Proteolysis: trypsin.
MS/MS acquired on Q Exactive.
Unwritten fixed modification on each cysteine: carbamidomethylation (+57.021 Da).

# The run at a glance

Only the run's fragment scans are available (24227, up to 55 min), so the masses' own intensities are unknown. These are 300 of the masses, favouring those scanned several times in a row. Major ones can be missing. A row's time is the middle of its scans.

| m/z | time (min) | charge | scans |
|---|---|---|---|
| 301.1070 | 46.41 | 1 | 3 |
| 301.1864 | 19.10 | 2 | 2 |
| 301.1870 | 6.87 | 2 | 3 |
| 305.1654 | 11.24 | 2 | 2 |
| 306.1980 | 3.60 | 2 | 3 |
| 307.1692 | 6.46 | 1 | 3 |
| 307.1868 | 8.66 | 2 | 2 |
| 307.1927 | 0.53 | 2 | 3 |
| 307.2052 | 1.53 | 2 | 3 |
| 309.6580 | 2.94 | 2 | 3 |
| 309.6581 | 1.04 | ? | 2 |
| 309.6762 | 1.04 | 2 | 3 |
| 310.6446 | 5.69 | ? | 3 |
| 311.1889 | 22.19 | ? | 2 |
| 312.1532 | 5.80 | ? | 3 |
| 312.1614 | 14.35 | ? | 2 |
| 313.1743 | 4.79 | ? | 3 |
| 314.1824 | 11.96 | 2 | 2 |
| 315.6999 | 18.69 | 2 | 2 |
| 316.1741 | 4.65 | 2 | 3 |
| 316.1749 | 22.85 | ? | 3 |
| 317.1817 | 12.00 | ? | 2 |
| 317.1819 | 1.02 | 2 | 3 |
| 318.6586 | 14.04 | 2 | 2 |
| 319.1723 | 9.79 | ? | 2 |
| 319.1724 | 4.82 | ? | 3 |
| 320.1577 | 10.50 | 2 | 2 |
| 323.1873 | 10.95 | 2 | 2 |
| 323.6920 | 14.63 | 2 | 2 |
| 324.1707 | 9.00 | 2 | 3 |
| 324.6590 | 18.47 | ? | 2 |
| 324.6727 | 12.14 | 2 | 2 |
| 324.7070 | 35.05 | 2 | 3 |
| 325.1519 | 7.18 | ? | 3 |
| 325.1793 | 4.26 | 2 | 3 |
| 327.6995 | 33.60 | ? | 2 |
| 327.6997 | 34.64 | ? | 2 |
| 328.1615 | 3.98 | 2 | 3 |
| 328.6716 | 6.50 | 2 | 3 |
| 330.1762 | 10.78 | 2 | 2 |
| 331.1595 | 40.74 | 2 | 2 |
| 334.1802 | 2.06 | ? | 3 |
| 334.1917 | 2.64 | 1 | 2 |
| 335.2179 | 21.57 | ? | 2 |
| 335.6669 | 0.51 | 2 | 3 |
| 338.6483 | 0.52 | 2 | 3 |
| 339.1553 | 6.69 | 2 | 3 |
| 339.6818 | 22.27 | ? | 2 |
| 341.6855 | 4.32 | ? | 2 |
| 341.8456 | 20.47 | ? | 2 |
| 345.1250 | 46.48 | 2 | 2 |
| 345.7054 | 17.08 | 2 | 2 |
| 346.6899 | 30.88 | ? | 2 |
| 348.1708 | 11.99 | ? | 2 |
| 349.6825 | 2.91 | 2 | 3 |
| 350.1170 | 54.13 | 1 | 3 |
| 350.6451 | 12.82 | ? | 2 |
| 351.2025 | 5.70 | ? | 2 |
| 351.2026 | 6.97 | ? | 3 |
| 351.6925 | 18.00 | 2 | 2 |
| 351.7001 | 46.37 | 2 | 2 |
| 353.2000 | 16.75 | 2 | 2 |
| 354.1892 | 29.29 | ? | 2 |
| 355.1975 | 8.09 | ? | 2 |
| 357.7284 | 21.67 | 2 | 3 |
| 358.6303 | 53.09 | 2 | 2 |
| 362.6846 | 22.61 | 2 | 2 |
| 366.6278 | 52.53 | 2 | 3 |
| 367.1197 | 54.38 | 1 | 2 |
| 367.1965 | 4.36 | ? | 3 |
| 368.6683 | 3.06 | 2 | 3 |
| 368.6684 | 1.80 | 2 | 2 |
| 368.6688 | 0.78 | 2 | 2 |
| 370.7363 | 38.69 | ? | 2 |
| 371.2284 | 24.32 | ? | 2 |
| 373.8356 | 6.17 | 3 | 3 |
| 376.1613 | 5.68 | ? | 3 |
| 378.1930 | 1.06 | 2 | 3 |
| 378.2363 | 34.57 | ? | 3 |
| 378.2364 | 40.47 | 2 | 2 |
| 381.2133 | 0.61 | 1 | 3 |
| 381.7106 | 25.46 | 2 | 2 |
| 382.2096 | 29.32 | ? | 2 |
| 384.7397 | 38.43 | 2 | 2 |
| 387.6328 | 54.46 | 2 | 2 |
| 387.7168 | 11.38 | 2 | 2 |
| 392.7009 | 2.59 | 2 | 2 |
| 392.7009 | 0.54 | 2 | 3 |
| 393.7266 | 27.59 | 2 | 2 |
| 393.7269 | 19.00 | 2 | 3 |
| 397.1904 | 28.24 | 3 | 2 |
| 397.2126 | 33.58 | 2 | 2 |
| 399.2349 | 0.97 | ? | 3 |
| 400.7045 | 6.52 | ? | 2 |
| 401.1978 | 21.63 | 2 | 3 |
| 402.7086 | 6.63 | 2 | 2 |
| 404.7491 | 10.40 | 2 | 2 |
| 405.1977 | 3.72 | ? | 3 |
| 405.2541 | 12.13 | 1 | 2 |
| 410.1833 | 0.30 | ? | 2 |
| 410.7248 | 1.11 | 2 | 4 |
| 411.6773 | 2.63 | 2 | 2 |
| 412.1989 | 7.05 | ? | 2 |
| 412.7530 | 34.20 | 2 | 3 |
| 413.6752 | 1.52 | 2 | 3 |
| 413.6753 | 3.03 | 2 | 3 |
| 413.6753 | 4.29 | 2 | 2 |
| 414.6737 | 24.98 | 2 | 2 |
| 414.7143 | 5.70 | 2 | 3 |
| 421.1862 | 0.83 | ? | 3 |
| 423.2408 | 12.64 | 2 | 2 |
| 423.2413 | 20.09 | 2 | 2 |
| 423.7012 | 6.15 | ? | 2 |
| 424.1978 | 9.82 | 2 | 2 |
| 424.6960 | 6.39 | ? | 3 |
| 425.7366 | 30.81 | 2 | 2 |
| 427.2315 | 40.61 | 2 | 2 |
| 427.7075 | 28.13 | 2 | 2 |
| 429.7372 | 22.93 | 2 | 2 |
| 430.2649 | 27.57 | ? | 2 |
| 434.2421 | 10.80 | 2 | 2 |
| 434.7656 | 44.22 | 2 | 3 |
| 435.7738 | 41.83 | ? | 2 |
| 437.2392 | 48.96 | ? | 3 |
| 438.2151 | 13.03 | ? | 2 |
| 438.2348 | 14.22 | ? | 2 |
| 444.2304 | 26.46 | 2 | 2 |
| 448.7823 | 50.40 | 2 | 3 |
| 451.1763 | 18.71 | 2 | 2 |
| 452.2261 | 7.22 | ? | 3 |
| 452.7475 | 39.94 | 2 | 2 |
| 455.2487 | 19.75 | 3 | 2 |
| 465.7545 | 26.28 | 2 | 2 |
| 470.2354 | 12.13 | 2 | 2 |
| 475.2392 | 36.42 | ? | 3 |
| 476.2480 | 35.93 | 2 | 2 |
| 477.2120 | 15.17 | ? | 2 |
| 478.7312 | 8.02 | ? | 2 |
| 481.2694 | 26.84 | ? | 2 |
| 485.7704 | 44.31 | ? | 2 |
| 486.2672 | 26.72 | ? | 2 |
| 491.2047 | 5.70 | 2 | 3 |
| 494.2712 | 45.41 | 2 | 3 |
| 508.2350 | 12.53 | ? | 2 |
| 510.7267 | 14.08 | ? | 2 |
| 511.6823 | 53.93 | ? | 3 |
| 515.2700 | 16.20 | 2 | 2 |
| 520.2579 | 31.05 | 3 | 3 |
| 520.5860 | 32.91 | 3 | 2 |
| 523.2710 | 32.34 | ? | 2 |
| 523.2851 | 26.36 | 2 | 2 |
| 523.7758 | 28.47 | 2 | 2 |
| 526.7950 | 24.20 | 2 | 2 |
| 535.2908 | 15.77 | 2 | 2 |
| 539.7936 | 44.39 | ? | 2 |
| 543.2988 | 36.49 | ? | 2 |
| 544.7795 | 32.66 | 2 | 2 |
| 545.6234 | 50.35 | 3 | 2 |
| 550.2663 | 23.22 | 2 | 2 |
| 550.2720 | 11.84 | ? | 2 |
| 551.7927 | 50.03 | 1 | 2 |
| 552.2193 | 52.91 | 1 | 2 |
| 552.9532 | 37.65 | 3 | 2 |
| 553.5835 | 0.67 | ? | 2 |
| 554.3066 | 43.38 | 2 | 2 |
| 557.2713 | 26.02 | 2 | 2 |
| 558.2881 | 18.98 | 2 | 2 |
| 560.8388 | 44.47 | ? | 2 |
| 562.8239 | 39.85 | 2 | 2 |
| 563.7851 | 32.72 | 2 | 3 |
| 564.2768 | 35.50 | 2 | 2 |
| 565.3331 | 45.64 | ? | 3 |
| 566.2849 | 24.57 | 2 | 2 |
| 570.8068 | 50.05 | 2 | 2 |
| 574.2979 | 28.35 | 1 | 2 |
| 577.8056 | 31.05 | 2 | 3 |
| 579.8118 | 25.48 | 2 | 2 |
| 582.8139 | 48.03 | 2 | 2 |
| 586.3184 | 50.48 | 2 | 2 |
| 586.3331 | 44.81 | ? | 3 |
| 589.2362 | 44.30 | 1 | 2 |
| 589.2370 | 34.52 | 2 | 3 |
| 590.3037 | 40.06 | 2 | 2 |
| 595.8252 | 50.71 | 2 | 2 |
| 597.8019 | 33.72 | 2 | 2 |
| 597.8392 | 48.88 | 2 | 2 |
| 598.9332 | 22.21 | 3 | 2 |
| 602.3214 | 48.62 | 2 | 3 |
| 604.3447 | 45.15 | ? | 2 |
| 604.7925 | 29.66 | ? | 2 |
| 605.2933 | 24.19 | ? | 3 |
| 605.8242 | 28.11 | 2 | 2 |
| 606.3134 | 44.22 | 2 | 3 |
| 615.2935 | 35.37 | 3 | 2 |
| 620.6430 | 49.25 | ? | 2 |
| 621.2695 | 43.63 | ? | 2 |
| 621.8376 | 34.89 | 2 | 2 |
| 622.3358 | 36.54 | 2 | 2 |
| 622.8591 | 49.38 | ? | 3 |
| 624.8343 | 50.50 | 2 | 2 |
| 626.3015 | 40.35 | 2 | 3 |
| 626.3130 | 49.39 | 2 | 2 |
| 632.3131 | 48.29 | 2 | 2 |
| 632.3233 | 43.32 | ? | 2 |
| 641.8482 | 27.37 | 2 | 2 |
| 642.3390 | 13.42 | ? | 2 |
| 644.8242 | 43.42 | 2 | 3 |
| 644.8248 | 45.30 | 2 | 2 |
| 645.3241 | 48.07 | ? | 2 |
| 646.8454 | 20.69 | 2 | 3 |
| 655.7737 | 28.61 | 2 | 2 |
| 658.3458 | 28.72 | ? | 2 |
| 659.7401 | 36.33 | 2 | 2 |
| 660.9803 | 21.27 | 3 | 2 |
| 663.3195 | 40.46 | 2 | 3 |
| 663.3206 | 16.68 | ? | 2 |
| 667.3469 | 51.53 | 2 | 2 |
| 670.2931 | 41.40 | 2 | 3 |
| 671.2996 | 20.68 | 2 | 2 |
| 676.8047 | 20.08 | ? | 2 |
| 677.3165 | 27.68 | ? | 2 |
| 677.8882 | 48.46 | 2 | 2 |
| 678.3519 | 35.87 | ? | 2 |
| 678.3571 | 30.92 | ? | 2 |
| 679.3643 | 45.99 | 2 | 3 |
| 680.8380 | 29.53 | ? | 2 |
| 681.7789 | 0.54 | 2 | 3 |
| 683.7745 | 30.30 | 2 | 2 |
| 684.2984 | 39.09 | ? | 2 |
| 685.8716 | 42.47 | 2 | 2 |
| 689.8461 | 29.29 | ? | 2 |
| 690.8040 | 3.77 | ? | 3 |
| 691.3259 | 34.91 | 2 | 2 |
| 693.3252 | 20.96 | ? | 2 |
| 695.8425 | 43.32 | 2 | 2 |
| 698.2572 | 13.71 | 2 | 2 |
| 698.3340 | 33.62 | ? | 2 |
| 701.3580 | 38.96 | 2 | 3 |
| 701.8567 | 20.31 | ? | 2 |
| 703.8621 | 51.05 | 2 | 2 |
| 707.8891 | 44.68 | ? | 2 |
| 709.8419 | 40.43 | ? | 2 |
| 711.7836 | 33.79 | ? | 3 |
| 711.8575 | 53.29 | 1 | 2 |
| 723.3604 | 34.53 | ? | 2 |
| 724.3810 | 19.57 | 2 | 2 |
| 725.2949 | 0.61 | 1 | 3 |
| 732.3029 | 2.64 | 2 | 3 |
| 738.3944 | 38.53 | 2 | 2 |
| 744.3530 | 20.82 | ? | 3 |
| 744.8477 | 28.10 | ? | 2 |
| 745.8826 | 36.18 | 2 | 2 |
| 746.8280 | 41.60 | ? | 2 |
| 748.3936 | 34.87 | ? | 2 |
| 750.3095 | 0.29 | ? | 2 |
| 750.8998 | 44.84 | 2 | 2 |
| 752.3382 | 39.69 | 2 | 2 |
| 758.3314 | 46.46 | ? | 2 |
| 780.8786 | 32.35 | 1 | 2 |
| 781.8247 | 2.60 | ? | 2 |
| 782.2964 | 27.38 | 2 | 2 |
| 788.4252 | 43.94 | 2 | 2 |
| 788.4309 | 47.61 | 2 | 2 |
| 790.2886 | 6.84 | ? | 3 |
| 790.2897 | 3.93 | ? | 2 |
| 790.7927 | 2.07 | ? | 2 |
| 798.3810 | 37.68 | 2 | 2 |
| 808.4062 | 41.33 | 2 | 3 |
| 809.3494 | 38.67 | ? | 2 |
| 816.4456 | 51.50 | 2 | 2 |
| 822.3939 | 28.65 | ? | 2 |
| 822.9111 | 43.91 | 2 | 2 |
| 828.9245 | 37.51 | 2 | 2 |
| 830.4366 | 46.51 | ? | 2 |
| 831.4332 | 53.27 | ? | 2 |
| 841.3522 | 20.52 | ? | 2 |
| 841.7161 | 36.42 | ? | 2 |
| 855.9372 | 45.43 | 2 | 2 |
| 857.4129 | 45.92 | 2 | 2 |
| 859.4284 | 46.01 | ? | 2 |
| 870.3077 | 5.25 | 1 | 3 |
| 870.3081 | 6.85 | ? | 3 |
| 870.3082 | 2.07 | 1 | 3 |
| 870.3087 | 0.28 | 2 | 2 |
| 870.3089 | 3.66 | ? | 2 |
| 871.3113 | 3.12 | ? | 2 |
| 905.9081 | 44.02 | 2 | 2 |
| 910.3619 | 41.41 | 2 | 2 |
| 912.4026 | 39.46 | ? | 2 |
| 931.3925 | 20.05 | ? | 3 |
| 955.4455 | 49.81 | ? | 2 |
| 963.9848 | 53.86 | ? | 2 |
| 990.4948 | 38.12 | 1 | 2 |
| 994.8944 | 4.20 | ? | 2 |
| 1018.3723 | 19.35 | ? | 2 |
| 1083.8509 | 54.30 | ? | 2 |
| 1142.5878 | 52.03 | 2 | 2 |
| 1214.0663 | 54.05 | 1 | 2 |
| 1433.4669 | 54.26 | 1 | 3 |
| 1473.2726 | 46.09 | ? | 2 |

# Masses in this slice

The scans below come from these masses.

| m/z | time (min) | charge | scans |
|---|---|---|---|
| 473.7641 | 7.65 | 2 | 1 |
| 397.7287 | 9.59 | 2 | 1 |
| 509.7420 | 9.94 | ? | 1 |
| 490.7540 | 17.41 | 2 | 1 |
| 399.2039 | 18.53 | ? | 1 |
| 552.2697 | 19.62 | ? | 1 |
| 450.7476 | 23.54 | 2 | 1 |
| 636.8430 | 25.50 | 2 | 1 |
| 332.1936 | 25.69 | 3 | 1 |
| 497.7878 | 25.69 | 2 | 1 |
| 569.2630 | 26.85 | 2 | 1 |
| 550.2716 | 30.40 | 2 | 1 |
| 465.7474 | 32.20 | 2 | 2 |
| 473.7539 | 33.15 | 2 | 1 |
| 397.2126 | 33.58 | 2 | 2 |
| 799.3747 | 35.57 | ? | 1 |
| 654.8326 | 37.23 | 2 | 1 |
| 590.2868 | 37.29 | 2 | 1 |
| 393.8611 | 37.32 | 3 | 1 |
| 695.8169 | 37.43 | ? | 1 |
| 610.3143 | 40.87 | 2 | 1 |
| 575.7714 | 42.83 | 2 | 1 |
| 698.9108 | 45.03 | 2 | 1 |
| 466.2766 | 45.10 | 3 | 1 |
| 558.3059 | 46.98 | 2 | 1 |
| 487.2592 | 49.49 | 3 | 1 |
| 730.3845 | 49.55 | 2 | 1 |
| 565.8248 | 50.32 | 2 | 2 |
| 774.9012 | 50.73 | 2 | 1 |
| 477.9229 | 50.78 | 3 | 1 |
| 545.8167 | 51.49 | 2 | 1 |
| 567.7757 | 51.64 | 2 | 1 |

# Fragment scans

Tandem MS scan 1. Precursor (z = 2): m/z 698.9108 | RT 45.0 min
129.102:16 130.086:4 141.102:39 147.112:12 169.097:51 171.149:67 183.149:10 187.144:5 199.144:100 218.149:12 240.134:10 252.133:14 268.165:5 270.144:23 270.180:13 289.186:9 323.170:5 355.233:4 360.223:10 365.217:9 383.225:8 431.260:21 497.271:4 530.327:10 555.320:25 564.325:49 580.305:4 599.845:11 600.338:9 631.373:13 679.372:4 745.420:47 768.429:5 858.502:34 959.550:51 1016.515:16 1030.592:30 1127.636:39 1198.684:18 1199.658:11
Candidates:
1. VVAPATLNTVAAAAK	secure
Peaks accounted for: 147.112 y1, 218.149 y2, 289.186 y3, 360.223 y4, 431.260 y5, 530.327 y6, 631.373 y7, 745.420 y8, 858.502 y9, 959.550 y10, 1030.592 y11, 1127.636 y12, 564.325 y12^2+, 1198.684 y13, 599.845 y13^2+, 199.144 b2, 270.180 b3, 129.102 y1-H2O, 130.086 y1-NH3, 555.320 y12-H2O^2+, 171.149 a2, 141.102 internal AP-CO, 169.097 internal AP, 240.134 internal APA, 252.133 internal PAT-H2O, 268.165 internal VAP, 270.144 internal PAT, 383.225 internal PATL, 497.271 internal PATLN

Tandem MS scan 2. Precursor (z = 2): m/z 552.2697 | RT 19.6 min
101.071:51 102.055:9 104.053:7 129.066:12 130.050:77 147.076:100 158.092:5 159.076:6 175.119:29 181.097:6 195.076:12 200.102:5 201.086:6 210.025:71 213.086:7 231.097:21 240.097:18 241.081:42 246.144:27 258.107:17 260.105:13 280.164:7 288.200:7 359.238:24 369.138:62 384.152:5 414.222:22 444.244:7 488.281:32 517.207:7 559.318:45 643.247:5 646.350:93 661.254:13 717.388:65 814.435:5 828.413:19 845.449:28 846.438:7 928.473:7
Candidates:
1. EEQASAEALR	secure
Peaks accounted for: 175.119 y1, 288.200 y2, 359.238 y3, 488.281 y4, 559.318 y5, 280.164 y5^2+, 646.350 y6, 717.388 y7, 845.449 y8, 158.092 y1-NH3, 828.413 y8-NH3, 414.222 y8-H2O^2+, 241.081 b2-H2O, 369.138 b3-H2O, 102.055 a1, 231.097 a2, 159.076 internal AS, 200.102 internal QA, 201.086 internal AE, 240.097 internal EQ-H2O, 258.107 internal EQ, 101.071 immonium Q

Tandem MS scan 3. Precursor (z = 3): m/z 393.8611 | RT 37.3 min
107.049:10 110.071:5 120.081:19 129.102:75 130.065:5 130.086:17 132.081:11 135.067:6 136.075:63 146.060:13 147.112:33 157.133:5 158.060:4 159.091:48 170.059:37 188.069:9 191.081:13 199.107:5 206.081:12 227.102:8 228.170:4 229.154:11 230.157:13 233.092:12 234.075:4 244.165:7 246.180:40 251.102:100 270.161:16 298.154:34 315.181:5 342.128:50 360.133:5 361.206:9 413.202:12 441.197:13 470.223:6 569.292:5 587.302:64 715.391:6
Candidates:
1. DYWKPEDVK	secure
Peaks accounted for: 147.112 y1, 246.180 y2, 361.206 y3, 587.302 y5, 715.391 y6, 129.102 y1-H2O, 130.086 y1-NH3, 228.170 y2-H2O, 229.154 y2-NH3, 569.292 y5-H2O, 251.102 a2, 199.107 internal PE-CO, 227.102 internal PE, 315.181 internal WK, 342.128 internal PED, 441.197 internal PEDV, 470.223 internal KPED, 136.075 immonium Y, 159.091 immonium W

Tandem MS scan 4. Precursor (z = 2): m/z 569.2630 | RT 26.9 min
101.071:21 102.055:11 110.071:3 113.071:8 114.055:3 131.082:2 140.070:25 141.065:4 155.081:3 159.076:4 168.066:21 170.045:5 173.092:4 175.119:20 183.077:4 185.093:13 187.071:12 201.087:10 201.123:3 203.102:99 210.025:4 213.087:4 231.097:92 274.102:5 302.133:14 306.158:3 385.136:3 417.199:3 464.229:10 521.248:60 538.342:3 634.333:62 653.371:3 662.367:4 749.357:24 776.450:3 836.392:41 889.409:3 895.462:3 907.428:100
Candidates:
1. TEASDLGGTMR	secure
Peaks accounted for: 175.119 y1, 306.158 y2, 464.229 y4, 521.248 y5, 634.333 y6, 749.357 y7, 836.392 y8, 907.428 y9, 231.097 b2, 302.133 b3, 213.087 b2-H2O, 203.102 a2, 131.082 internal AS-CO, 141.065 internal AS-H2O, 159.076 internal AS, 173.092 internal EA-CO, 183.077 internal EA-H2O, 201.087 internal EA, 274.102 internal ASD, 102.055 immonium E

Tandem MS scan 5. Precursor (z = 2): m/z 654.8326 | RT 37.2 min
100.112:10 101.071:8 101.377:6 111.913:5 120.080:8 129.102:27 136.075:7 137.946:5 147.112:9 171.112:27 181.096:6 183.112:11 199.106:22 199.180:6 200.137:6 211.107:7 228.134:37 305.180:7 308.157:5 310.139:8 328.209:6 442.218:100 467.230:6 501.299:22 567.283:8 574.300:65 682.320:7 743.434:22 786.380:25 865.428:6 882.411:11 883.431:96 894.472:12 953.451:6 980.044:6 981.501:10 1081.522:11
Candidates:
1. LNPTPPDPMQAK	probable
Peaks accounted for: 147.112 y1, 574.300 y5, 786.380 y7, 883.431 y8, 442.218 y8^2+, 1081.522 y10, 228.134 b2, 129.102 y1-H2O, 865.428 y8-H2O, 211.107 b2-NH3, 308.157 b3-NH3, 200.137 a2, 171.112 internal PT-CO, 181.096 internal PT-H2O, 199.106 internal PT, 310.139 internal PPD, 101.071 immonium Q

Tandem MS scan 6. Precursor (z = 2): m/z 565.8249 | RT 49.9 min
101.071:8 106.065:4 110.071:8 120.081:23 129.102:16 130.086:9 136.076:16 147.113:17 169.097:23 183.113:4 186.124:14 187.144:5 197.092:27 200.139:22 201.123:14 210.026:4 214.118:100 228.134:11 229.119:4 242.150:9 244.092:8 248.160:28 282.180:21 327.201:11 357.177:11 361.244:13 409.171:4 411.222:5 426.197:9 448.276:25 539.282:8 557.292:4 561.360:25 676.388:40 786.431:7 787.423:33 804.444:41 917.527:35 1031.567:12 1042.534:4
Candidates:
1. VNIQDLSLTK	secure
Peaks accounted for: 147.113 y1, 248.160 y2, 361.244 y3, 448.276 y4, 561.360 y5, 676.388 y6, 804.444 y7, 917.527 y8, 1031.567 y9, 214.118 b2, 327.201 b3, 129.102 y1-H2O, 130.086 y1-NH3, 786.431 y7-H2O, 787.423 y7-NH3, 197.092 b2-NH3, 186.124 a2, 183.113 internal LS-H2O, 200.139 internal NI-CO, 201.123 internal LS, 228.134 internal NI, 229.119 internal DL, 242.150 internal IQ, 244.092 internal QD, 357.177 internal IQD, 101.071 immonium Q

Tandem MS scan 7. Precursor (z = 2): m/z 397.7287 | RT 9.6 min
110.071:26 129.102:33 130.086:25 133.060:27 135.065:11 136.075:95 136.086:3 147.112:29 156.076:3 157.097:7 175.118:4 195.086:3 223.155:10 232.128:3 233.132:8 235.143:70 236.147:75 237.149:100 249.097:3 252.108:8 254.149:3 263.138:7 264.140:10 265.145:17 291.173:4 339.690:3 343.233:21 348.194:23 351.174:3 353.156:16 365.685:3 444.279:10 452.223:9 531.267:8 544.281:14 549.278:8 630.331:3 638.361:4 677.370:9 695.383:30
Candidates:
1. VGGHTPVK	secure
Peaks accounted for: 147.112 y1, 343.233 y3, 444.279 y4, 291.173 y5^2+, 638.361 y6, 695.383 y7, 348.194 y7^2+, 157.097 b2, 351.174 b4, 452.223 b5, 549.278 b6, 130.086 y1-NH3, 677.370 y7-H2O, 531.267 b6-H2O, 630.331 b7-H2O, 129.102 a2, 252.108 internal GGH, 353.156 internal GGHT, 110.071 immonium H

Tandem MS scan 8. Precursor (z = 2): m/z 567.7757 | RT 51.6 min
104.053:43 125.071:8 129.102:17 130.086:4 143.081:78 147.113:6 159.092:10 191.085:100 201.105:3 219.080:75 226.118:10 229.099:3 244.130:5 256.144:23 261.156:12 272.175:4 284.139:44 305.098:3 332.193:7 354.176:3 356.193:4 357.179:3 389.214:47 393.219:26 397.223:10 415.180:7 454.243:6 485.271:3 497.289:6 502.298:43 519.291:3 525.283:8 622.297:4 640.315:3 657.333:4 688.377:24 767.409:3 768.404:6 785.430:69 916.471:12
Candidates:
1. SMMPWIGANK	secure
Peaks accounted for: 147.113 y1, 261.156 y2, 332.193 y3, 389.214 y4, 502.298 y5, 688.377 y6, 785.430 y7, 393.219 y7^2+, 916.471 y8, 219.080 b2, 129.102 y1-H2O, 130.086 y1-NH3, 244.130 y2-NH3, 485.271 y5-NH3, 768.404 y7-NH3, 191.085 a2, 201.105 internal MP-CO, 229.099 internal MP, 256.144 internal PW-CO, 284.139 internal PW, 356.193 internal IGAN, 397.223 internal PWI, 415.180 internal MPW, 454.243 internal PWIG, 525.283 internal PWIGA, 104.053 immonium M, 159.092 immonium W

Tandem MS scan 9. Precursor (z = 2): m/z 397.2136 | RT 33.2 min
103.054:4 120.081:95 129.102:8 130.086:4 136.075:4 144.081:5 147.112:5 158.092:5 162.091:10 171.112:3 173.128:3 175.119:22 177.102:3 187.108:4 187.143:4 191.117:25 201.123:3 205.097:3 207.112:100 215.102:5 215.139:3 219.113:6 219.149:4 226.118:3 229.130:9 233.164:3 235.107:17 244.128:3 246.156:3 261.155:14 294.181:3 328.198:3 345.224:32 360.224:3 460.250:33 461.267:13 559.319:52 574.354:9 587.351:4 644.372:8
Candidates:
1. SFVDVAR	probable
Peaks accounted for: 175.119 y1, 246.156 y2, 345.224 y3, 460.250 y4, 559.319 y5, 235.107 b2, 158.092 y1-NH3, 229.130 y2-NH3, 328.198 y3-NH3, 207.112 a2, 171.112 internal VA, 187.108 internal VD-CO, 215.102 internal VD, 120.081 immonium F

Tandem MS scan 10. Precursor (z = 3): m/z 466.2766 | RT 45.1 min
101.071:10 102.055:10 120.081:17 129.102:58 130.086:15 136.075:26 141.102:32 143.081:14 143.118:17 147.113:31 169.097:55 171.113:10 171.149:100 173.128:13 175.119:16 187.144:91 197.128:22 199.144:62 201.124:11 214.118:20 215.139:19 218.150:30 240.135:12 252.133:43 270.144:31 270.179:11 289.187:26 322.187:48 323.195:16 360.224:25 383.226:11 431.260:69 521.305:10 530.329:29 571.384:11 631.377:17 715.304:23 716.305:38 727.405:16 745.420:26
The same neutral mass as scan 1, in a different charge state and at about the same time. The peaks in common include that scan's y1, y2, y3, y4, y5, y6, y7 and y8.
Candidates:
1. VVAPATLNTVAAAAK	secure
Peaks accounted for: 147.113 y1, 218.150 y2, 289.187 y3, 360.224 y4, 431.260 y5, 530.329 y6, 631.377 y7, 745.420 y8, 199.144 b2, 270.179 b3, 129.102 y1-H2O, 130.086 y1-NH3, 201.124 y2-NH3, 727.405 y8-H2O, 521.305 b6-H2O, 171.149 a2, 141.102 internal AP-CO, 143.081 internal AA, 143.118 internal VA-CO, 169.097 internal AP, 171.113 internal VA, 187.144 internal TL-CO, 197.128 internal TL-H2O, 214.118 internal AAA, 215.139 internal TL, 240.135 internal APA, 252.133 internal PAT-H2O, 270.144 internal PAT, 383.226 internal PATL

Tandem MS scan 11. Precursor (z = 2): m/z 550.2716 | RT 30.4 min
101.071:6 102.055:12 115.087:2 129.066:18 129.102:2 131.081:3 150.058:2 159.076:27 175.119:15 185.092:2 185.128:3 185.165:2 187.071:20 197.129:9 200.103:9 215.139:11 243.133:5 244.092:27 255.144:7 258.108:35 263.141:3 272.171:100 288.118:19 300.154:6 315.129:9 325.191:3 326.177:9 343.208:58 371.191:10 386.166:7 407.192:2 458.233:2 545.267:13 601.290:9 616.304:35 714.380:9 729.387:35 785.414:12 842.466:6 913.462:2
Candidates:
1. DAGAALVDDPR	secure
Peaks accounted for: 175.119 y1, 272.171 y2, 601.290 y5, 714.380 y6, 785.414 y7, 187.071 b2, 244.092 b3, 315.129 b4, 386.166 b5, 255.144 y2-NH3, 159.076 a2, 101.071 internal AG-CO, 129.066 internal AG, 185.128 internal AL, 200.103 internal AGA

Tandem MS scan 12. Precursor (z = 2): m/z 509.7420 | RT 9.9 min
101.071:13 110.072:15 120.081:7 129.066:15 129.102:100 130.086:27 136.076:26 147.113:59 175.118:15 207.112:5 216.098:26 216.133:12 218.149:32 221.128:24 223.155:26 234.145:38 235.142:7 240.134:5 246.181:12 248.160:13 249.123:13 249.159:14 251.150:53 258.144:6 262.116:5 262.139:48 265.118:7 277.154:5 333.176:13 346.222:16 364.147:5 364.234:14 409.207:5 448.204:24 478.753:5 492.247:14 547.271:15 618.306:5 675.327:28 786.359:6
Candidates:
1. TNQGAVDDAK	secure
Peaks accounted for: 147.113 y1, 218.149 y2, 333.176 y3, 448.204 y4, 547.271 y5, 618.306 y6, 675.327 y7, 216.098 b2, 129.102 y1-H2O, 130.086 y1-NH3, 786.359 y8-NH3, 101.071 immonium Q

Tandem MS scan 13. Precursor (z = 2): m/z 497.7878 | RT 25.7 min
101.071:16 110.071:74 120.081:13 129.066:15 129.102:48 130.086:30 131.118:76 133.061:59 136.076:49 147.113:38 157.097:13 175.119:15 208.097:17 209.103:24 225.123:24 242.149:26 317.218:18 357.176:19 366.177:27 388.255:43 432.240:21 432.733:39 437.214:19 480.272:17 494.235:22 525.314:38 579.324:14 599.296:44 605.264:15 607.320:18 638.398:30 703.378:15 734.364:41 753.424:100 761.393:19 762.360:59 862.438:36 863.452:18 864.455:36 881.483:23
Candidates:
1. LQDLHAGLK	secure
Peaks accounted for: 147.113 y1, 317.218 y3, 388.255 y4, 525.314 y5, 638.398 y6, 753.424 y7, 881.483 y8, 242.149 b2, 357.176 b3, 607.320 b5, 129.102 y1-H2O, 130.086 y1-NH3, 864.455 y8-NH3, 432.240 y8-H2O^2+, 432.733 y8-NH3^2+, 225.123 b2-NH3, 579.324 a5, 129.066 internal AG, 209.103 internal HA, 366.177 internal DLH, 437.214 internal DLHA, 494.235 internal QDLH, 101.071 immonium Q, 110.071 immonium H

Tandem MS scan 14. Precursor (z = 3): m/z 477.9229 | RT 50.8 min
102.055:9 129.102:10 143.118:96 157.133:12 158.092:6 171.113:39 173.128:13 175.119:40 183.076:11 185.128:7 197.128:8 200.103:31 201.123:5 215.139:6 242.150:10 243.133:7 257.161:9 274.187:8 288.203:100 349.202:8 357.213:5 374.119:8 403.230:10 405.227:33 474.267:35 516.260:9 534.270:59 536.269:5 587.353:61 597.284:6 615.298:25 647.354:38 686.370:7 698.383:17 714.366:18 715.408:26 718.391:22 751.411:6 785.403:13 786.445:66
Candidates:
1. KLDEEVALEMVR	secure
Peaks accounted for: 175.119 y1, 274.187 y2, 405.227 y3, 534.270 y4, 647.354 y5, 718.391 y6, 357.213 b3, 615.298 b5, 714.366 b6, 785.403 b7, 158.092 y1-NH3, 257.161 y2-NH3, 516.260 y4-H2O, 597.284 b5-H2O, 686.370 a6, 374.119 internal DEE, 102.055 immonium E

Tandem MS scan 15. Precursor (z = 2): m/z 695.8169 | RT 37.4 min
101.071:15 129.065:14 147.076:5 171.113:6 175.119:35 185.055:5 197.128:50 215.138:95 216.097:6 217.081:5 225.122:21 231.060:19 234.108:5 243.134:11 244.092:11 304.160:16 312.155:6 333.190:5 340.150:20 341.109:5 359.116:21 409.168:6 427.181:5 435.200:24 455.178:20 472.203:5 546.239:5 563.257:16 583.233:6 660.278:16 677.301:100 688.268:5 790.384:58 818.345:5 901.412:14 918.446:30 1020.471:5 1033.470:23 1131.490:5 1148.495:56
Candidates:
1. EIDDQINQMER	secure
Peaks accounted for: 175.119 y1, 304.160 y2, 435.200 y3, 563.257 y4, 677.301 y5, 790.384 y6, 918.446 y7, 1033.470 y8, 1148.495 y9, 243.134 b2, 660.278 y5-NH3, 901.412 y7-NH3, 225.122 b2-H2O, 340.150 b3-H2O, 455.178 b4-H2O, 583.233 b5-H2O, 215.138 a2, 216.097 internal DQ-CO, 231.060 internal DD, 244.092 internal DQ, 359.116 internal DDQ, 472.203 internal IDDQ, 101.071 immonium Q

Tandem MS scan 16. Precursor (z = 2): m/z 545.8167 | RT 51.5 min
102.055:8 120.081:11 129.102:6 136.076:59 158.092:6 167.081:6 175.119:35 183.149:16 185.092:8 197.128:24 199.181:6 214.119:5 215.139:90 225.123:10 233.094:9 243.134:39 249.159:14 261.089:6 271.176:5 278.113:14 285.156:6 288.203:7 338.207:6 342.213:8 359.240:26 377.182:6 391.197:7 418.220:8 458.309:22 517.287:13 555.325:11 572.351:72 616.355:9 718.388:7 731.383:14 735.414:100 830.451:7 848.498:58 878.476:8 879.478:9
Candidates:
1. ELLYNVALR	secure
Peaks accounted for: 175.119 y1, 288.203 y2, 359.240 y3, 458.309 y4, 572.351 y5, 735.414 y6, 848.498 y7, 243.134 b2, 158.092 y1-NH3, 271.176 y2-NH3, 342.213 y3-NH3, 555.325 y5-NH3, 718.388 y6-NH3, 225.123 b2-H2O, 338.207 b3-H2O, 102.055 a1, 215.139 a2, 214.119 internal NV, 278.113 internal YN, 285.156 internal NVA, 377.182 internal YNV, 391.197 internal LYN, 136.076 immonium Y

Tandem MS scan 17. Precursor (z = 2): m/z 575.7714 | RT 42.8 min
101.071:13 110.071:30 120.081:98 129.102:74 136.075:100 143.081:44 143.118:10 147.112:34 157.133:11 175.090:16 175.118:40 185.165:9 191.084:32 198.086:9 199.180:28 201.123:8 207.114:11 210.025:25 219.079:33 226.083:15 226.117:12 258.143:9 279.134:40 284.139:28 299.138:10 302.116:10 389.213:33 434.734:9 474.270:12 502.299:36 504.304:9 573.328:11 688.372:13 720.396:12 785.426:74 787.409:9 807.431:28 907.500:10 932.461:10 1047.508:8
Relative to scan 8, the neutral mass is about 15.99 Da heavier. Recurring here: that scan's b2, y1, y4, y5, y6 and y7. Moved by the same mass: scan 8's y8 to 932.461.
Candidates:
1. SMM(+15.99)PWIGANK	secure
Peaks accounted for: 147.112 y1, 389.213 y4, 502.299 y5, 688.372 y6, 785.426 y7, 932.461 y8, 219.079 b2, 129.102 y1-H2O, 302.116 b3-CH4SO, 191.084 a2

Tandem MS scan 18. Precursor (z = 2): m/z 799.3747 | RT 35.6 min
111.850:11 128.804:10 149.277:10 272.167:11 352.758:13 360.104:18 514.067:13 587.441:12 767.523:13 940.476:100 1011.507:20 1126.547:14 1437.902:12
Candidates:
1. EDDLNAPLSQENPR	probable
Peaks accounted for: 272.167 y2, 940.476 y8, 1011.507 y9, 360.104 b3

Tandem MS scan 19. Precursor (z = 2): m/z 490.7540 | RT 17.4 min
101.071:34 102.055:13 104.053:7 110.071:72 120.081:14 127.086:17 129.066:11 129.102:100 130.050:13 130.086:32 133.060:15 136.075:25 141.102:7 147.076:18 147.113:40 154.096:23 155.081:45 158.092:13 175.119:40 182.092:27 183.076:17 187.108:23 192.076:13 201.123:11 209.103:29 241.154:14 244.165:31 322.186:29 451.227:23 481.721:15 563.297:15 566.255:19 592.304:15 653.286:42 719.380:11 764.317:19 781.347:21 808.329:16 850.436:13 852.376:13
Candidates: no reliable match

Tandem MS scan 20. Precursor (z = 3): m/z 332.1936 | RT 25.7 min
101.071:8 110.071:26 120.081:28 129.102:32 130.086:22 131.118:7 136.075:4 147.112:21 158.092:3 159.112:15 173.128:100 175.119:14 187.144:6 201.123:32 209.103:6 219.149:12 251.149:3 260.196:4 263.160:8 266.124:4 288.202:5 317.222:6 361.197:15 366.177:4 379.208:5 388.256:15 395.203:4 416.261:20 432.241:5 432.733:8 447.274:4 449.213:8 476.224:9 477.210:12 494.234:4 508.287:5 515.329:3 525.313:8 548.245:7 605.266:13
Same neutral mass as scan 13, at another charge and at about the same time. The peaks in common include that scan's y1, y4 and y5.
Candidates:
1. LQDLHAGLK	secure
Peaks accounted for: 147.112 y1, 260.196 y2, 159.112 y3^2+, 388.256 y4, 525.313 y5, 263.160 y5^2+, 129.102 y1-H2O, 130.086 y1-NH3, 508.287 y5-NH3, 432.241 y8-H2O^2+, 432.733 y8-NH3^2+, 266.124 internal HAG, 366.177 internal DLH, 379.208 internal LHAG, 494.234 internal QDLH, 101.071 immonium Q, 110.071 immonium H

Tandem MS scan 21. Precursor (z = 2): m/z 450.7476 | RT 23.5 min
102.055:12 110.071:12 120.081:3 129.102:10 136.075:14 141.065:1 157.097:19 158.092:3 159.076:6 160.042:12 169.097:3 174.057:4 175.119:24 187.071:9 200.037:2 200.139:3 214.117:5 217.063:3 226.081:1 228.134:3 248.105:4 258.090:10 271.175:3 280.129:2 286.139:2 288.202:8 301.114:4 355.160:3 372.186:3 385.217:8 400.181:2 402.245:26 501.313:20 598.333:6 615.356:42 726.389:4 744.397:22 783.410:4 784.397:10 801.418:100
Candidates:
1. VGENVNIR	secure
Peaks accounted for: 175.119 y1, 288.202 y2, 402.245 y3, 501.313 y4, 615.356 y5, 744.397 y6, 801.418 y7, 157.097 b2, 286.139 b3, 400.181 b4, 158.092 y1-NH3, 271.175 y2-NH3, 385.217 y3-NH3, 598.333 y5-NH3, 783.410 y7-H2O, 784.397 y7-NH3, 129.102 a2, 372.186 a4, 159.076 internal GE-CO, 187.071 internal GE, 200.139 internal NI-CO, 214.117 internal NV, 228.134 internal NI, 301.114 internal GEN, 102.055 immonium E

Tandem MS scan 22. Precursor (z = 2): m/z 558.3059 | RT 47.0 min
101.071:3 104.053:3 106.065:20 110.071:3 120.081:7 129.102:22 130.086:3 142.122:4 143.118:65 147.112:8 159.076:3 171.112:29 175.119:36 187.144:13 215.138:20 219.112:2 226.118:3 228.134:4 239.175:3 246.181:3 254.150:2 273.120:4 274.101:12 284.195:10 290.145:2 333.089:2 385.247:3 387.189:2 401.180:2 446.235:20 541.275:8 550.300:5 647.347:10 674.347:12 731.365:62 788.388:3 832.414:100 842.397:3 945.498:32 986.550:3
Candidates:
1. GIITGDLGVDR	secure
Peaks accounted for: 175.119 y1, 290.145 y2, 446.235 y4, 674.347 y6, 731.365 y7, 832.414 y8, 945.498 y9, 171.112 b2, 284.195 b3, 385.247 b4, 273.120 y2-NH3, 143.118 a2, 159.076 internal TG, 187.144 internal IT-CO, 215.138 internal IT, 274.101 internal TGD, 387.189 internal ITGD

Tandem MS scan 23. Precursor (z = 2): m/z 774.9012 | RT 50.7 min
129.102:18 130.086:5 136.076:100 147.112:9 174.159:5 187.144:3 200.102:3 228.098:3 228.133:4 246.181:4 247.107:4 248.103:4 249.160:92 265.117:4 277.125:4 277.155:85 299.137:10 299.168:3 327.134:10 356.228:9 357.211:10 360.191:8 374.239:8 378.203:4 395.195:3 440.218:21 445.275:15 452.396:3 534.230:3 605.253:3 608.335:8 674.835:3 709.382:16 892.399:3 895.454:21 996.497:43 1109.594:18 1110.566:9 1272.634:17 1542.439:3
Candidates:
1. IYYLTGETYAQVK	secure
Peaks accounted for: 147.112 y1, 246.181 y2, 374.239 y3, 445.275 y4, 608.335 y5, 709.382 y6, 895.454 y8, 996.497 y9, 1109.594 y10, 1272.634 y11, 277.155 b2, 440.218 b3, 129.102 y1-H2O, 130.086 y1-NH3, 356.228 y3-H2O, 357.211 y3-NH3, 249.160 a2, 200.102 internal AQ, 228.133 internal QV, 247.107 internal TY-H2O, 265.117 internal TY, 299.137 internal YY-CO, 299.168 internal AQV, 327.134 internal YY, 360.191 internal YLT-H2O, 378.203 internal YLT, 136.076 immonium Y

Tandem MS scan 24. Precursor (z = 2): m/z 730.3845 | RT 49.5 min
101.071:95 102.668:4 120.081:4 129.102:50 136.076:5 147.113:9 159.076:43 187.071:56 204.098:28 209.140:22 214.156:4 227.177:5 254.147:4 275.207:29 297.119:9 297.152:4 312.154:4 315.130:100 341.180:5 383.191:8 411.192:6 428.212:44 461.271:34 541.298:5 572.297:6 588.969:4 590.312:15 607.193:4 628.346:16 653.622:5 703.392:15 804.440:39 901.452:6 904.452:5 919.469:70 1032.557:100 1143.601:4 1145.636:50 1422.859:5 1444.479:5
Candidates:
1. DAQLLDTLEGEKK	secure
Peaks accounted for: 147.113 y1, 275.207 y2, 461.271 y4, 590.312 y5, 703.392 y6, 804.440 y7, 919.469 y8, 1032.557 y9, 1145.636 y10, 187.071 b2, 315.130 b3, 428.212 b4, 541.298 b5, 129.102 y1-H2O, 572.297 y5-H2O, 901.452 y8-H2O, 628.346 y11-H2O^2+, 297.119 b3-H2O, 411.192 b4-NH3, 159.076 a2, 101.071 immonium Q

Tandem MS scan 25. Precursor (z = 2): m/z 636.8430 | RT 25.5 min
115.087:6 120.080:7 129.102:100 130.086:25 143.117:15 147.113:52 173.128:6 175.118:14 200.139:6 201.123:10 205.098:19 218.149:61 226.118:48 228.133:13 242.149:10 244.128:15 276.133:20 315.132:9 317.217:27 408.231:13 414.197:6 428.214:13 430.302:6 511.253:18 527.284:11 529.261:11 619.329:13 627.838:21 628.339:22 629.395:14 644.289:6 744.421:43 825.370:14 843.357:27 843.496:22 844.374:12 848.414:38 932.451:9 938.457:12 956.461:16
Candidates:
1. EGDKVDAGAIVAK	secure
Peaks accounted for: 147.113 y1, 218.149 y2, 317.217 y3, 430.302 y4, 629.395 y7, 744.421 y8, 843.496 y9, 529.261 b5, 644.289 b6, 956.461 b10, 129.102 y1-H2O, 130.086 y1-NH3, 200.139 y2-H2O, 201.123 y2-NH3, 511.253 b5-H2O, 825.370 b9-H2O, 938.457 b10-H2O, 627.838 precursor-H2O^2+, 242.149 internal GAI, 244.128 internal DK, 315.132 internal DAGA, 628.339 precursor-H2O^2+ isotope

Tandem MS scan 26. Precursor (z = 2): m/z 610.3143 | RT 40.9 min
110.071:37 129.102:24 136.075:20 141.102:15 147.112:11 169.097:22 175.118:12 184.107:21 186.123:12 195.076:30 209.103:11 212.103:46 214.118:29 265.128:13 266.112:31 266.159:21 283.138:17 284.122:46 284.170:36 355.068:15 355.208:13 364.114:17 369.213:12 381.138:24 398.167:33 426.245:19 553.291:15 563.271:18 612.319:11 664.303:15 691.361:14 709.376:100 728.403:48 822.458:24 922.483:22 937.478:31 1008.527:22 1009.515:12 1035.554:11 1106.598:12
Candidates:
1. NPADLPWAAHK	secure
Peaks accounted for: 147.112 y1, 284.170 y2, 355.208 y3, 426.245 y4, 612.319 y5, 709.376 y6, 822.458 y7, 937.478 y8, 1008.527 y9, 553.291 y10^2+, 212.103 b2, 283.138 b3, 398.167 b4, 129.102 y1-H2O, 266.159 y2-H2O, 195.076 b2-NH3, 265.128 b3-H2O, 266.112 b3-NH3, 381.138 b4-NH3, 184.107 a2, 141.102 internal PA-CO, 169.097 internal PA, 209.103 internal AH, 284.122 internal PAD, 563.271 internal PWAAH, 110.071 immonium H

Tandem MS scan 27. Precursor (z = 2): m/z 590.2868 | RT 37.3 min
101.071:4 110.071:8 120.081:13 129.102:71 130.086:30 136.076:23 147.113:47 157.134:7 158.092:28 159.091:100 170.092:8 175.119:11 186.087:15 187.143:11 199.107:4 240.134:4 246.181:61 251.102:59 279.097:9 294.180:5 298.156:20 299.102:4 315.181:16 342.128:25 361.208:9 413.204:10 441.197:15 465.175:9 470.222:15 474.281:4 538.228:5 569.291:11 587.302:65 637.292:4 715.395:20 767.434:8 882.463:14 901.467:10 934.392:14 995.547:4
The same neutral mass as scan 3, at another charge and at about the same time. Recurring here: scan 3's y1, y2, y3, y5 and y6.
Candidates:
1. DYWKPEDVK	secure
Peaks accounted for: 147.113 y1, 246.181 y2, 361.208 y3, 587.302 y5, 715.395 y6, 279.097 b2, 465.175 b3, 934.392 b7, 129.102 y1-H2O, 130.086 y1-NH3, 569.291 y5-H2O, 251.102 a2, 315.181 internal WK, 342.128 internal PED, 441.197 internal PEDV, 470.222 internal KPED, 136.076 immonium Y, 159.091 immonium W

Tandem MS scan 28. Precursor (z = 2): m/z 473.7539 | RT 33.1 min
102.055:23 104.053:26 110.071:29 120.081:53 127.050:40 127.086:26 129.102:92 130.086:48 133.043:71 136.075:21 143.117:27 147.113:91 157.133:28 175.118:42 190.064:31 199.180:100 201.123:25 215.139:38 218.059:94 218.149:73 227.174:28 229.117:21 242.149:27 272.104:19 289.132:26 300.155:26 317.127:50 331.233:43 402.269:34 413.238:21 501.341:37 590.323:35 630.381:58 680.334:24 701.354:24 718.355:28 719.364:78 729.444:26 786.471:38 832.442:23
Candidates:
1. CGVEVALAK	secure
Peaks accounted for: 147.113 y1, 218.149 y2, 331.233 y3, 402.269 y4, 501.341 y5, 630.381 y6, 729.444 y7, 786.471 y8, 218.059 b2, 317.127 b3, 129.102 y1-H2O, 130.086 y1-NH3, 201.123 y2-NH3, 133.043 a1, 190.064 a2, 289.132 a3, 229.117 internal VE, 300.155 internal EVA, 413.238 internal EVAL, 102.055 immonium E

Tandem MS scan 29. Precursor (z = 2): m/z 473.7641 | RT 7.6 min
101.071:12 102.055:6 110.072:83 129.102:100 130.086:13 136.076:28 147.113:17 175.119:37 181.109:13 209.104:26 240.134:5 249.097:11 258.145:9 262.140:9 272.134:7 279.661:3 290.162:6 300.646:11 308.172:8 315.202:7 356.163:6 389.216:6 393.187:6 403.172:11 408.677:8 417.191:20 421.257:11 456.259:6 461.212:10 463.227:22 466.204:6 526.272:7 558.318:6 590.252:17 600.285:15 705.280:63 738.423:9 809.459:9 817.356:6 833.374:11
Candidates:
1. HAVLHNQK	secure
Peaks accounted for: 147.113 y1, 389.216 y3, 526.272 y4, 738.423 y6, 809.459 y7, 209.104 b2, 308.172 b3, 421.257 b4, 558.318 b5, 279.661 b5^2+, 129.102 y1-H2O, 130.086 y1-NH3, 258.145 y2-NH3, 290.162 b3-H2O, 181.109 a2, 101.071 immonium Q, 110.072 immonium H

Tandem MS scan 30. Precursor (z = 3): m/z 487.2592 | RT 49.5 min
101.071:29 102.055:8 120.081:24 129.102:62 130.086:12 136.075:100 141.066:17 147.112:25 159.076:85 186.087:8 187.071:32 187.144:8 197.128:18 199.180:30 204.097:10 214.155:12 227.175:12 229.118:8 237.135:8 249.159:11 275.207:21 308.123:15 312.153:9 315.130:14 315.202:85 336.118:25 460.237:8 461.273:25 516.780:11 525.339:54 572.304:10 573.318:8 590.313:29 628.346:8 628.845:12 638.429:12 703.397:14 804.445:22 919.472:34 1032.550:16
The same neutral mass as scan 24, at another charge and at about the same time. The peaks in common include that scan's y1, y2, y4, y5, y6, y7, y8 and y9.
Candidates:
1. DAQLLDTLEGEKK	secure
Peaks accounted for: 147.112 y1, 275.207 y2, 461.273 y4, 590.313 y5, 703.397 y6, 804.445 y7, 919.472 y8, 460.237 y8^2+, 1032.550 y9, 516.780 y9^2+, 573.318 y10^2+, 187.071 b2, 315.130 b3, 129.102 y1-H2O, 130.086 y1-NH3, 572.304 y5-H2O, 628.346 y11-H2O^2+, 628.845 y11-NH3^2+, 159.076 a2, 199.180 internal LL-CO, 227.175 internal LL, 229.118 internal LD, 101.071 immonium Q, 102.055 immonium E

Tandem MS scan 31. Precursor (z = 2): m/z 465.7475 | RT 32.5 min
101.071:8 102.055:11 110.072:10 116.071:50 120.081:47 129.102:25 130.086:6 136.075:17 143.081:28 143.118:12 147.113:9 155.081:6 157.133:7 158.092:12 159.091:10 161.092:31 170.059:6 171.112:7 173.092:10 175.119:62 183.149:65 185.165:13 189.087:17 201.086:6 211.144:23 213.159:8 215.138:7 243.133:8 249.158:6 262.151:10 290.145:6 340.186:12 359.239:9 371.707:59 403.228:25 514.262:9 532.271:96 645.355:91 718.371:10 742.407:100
Candidates:
1. STPLEIDR	secure
Peaks accounted for: 175.119 y1, 290.145 y2, 403.228 y3, 532.271 y4, 645.355 y5, 742.407 y6, 371.707 y6^2+, 189.087 b2, 158.092 y1-NH3, 514.262 y4-H2O, 161.092 a2, 183.149 internal PL-CO, 211.144 internal PL, 215.138 internal LE-CO, 243.133 internal LE, 340.186 internal PLE, 102.055 immonium E

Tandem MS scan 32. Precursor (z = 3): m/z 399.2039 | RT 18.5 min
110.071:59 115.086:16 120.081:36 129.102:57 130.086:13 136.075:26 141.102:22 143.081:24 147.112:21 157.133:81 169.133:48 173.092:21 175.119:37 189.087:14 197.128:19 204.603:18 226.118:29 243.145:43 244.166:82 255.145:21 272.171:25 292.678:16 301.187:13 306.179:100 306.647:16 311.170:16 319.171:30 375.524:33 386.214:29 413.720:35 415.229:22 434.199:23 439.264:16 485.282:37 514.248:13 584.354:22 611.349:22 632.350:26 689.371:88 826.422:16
Candidates:
1. APNSHGFVNPR	secure
Peaks accounted for: 175.119 y1, 272.171 y2, 386.214 y3, 485.282 y4, 243.145 y4^2+, 632.350 y5, 689.371 y6, 413.720 y7^2+, 375.524 y10^3+, 141.102 a2, 255.145 a3, 311.170 internal VNP, 110.071 immonium H, 120.081 immonium F

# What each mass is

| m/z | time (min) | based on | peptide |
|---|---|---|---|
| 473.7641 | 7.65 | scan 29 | HAVLHNQK |
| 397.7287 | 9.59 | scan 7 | VGGHTPVK |
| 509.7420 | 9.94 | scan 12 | TNQGAVDDAK |
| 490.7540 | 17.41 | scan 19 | unassigned |
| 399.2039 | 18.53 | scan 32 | APNSHGFVNPR |
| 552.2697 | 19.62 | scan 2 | EEQASAEALR |
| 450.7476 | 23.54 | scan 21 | VGENVNIR |
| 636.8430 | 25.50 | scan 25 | EGDKVDAGAIVAK |
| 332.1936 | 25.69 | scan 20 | LQDLHAGLK |
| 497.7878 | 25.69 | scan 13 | LQDLHAGLK |
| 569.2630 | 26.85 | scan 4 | TEASDLGGTMR |
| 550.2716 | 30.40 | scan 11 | DAGAALVDDPR |
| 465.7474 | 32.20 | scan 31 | STPLEIDR |
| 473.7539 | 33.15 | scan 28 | CGVEVALAK |
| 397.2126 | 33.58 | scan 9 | SFVDVAR |
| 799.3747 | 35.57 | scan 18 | EDDLNAPLSQENPR |
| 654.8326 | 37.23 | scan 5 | LNPTPPDPMQAK |
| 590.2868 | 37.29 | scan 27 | DYWKPEDVK |
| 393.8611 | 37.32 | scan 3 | DYWKPEDVK |
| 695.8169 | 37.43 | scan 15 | EIDDQINQMER |
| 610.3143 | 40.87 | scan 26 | NPADLPWAAHK |
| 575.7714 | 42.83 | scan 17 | SMM(+15.99)PWIGANK |
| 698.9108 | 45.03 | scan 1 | VVAPATLNTVAAAAK |
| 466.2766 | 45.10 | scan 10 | VVAPATLNTVAAAAK |
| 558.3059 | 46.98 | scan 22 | GIITGDLGVDR |
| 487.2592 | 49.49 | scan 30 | DAQLLDTLEGEKK |
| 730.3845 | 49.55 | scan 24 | DAQLLDTLEGEKK |
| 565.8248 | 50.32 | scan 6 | VNIQDLSLTK |
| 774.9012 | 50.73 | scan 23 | IYYLTGETYAQVK |
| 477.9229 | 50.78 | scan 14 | KLDEEVALEMVR |
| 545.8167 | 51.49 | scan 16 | ELLYNVALR |
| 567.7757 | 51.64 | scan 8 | SMMPWIGANK |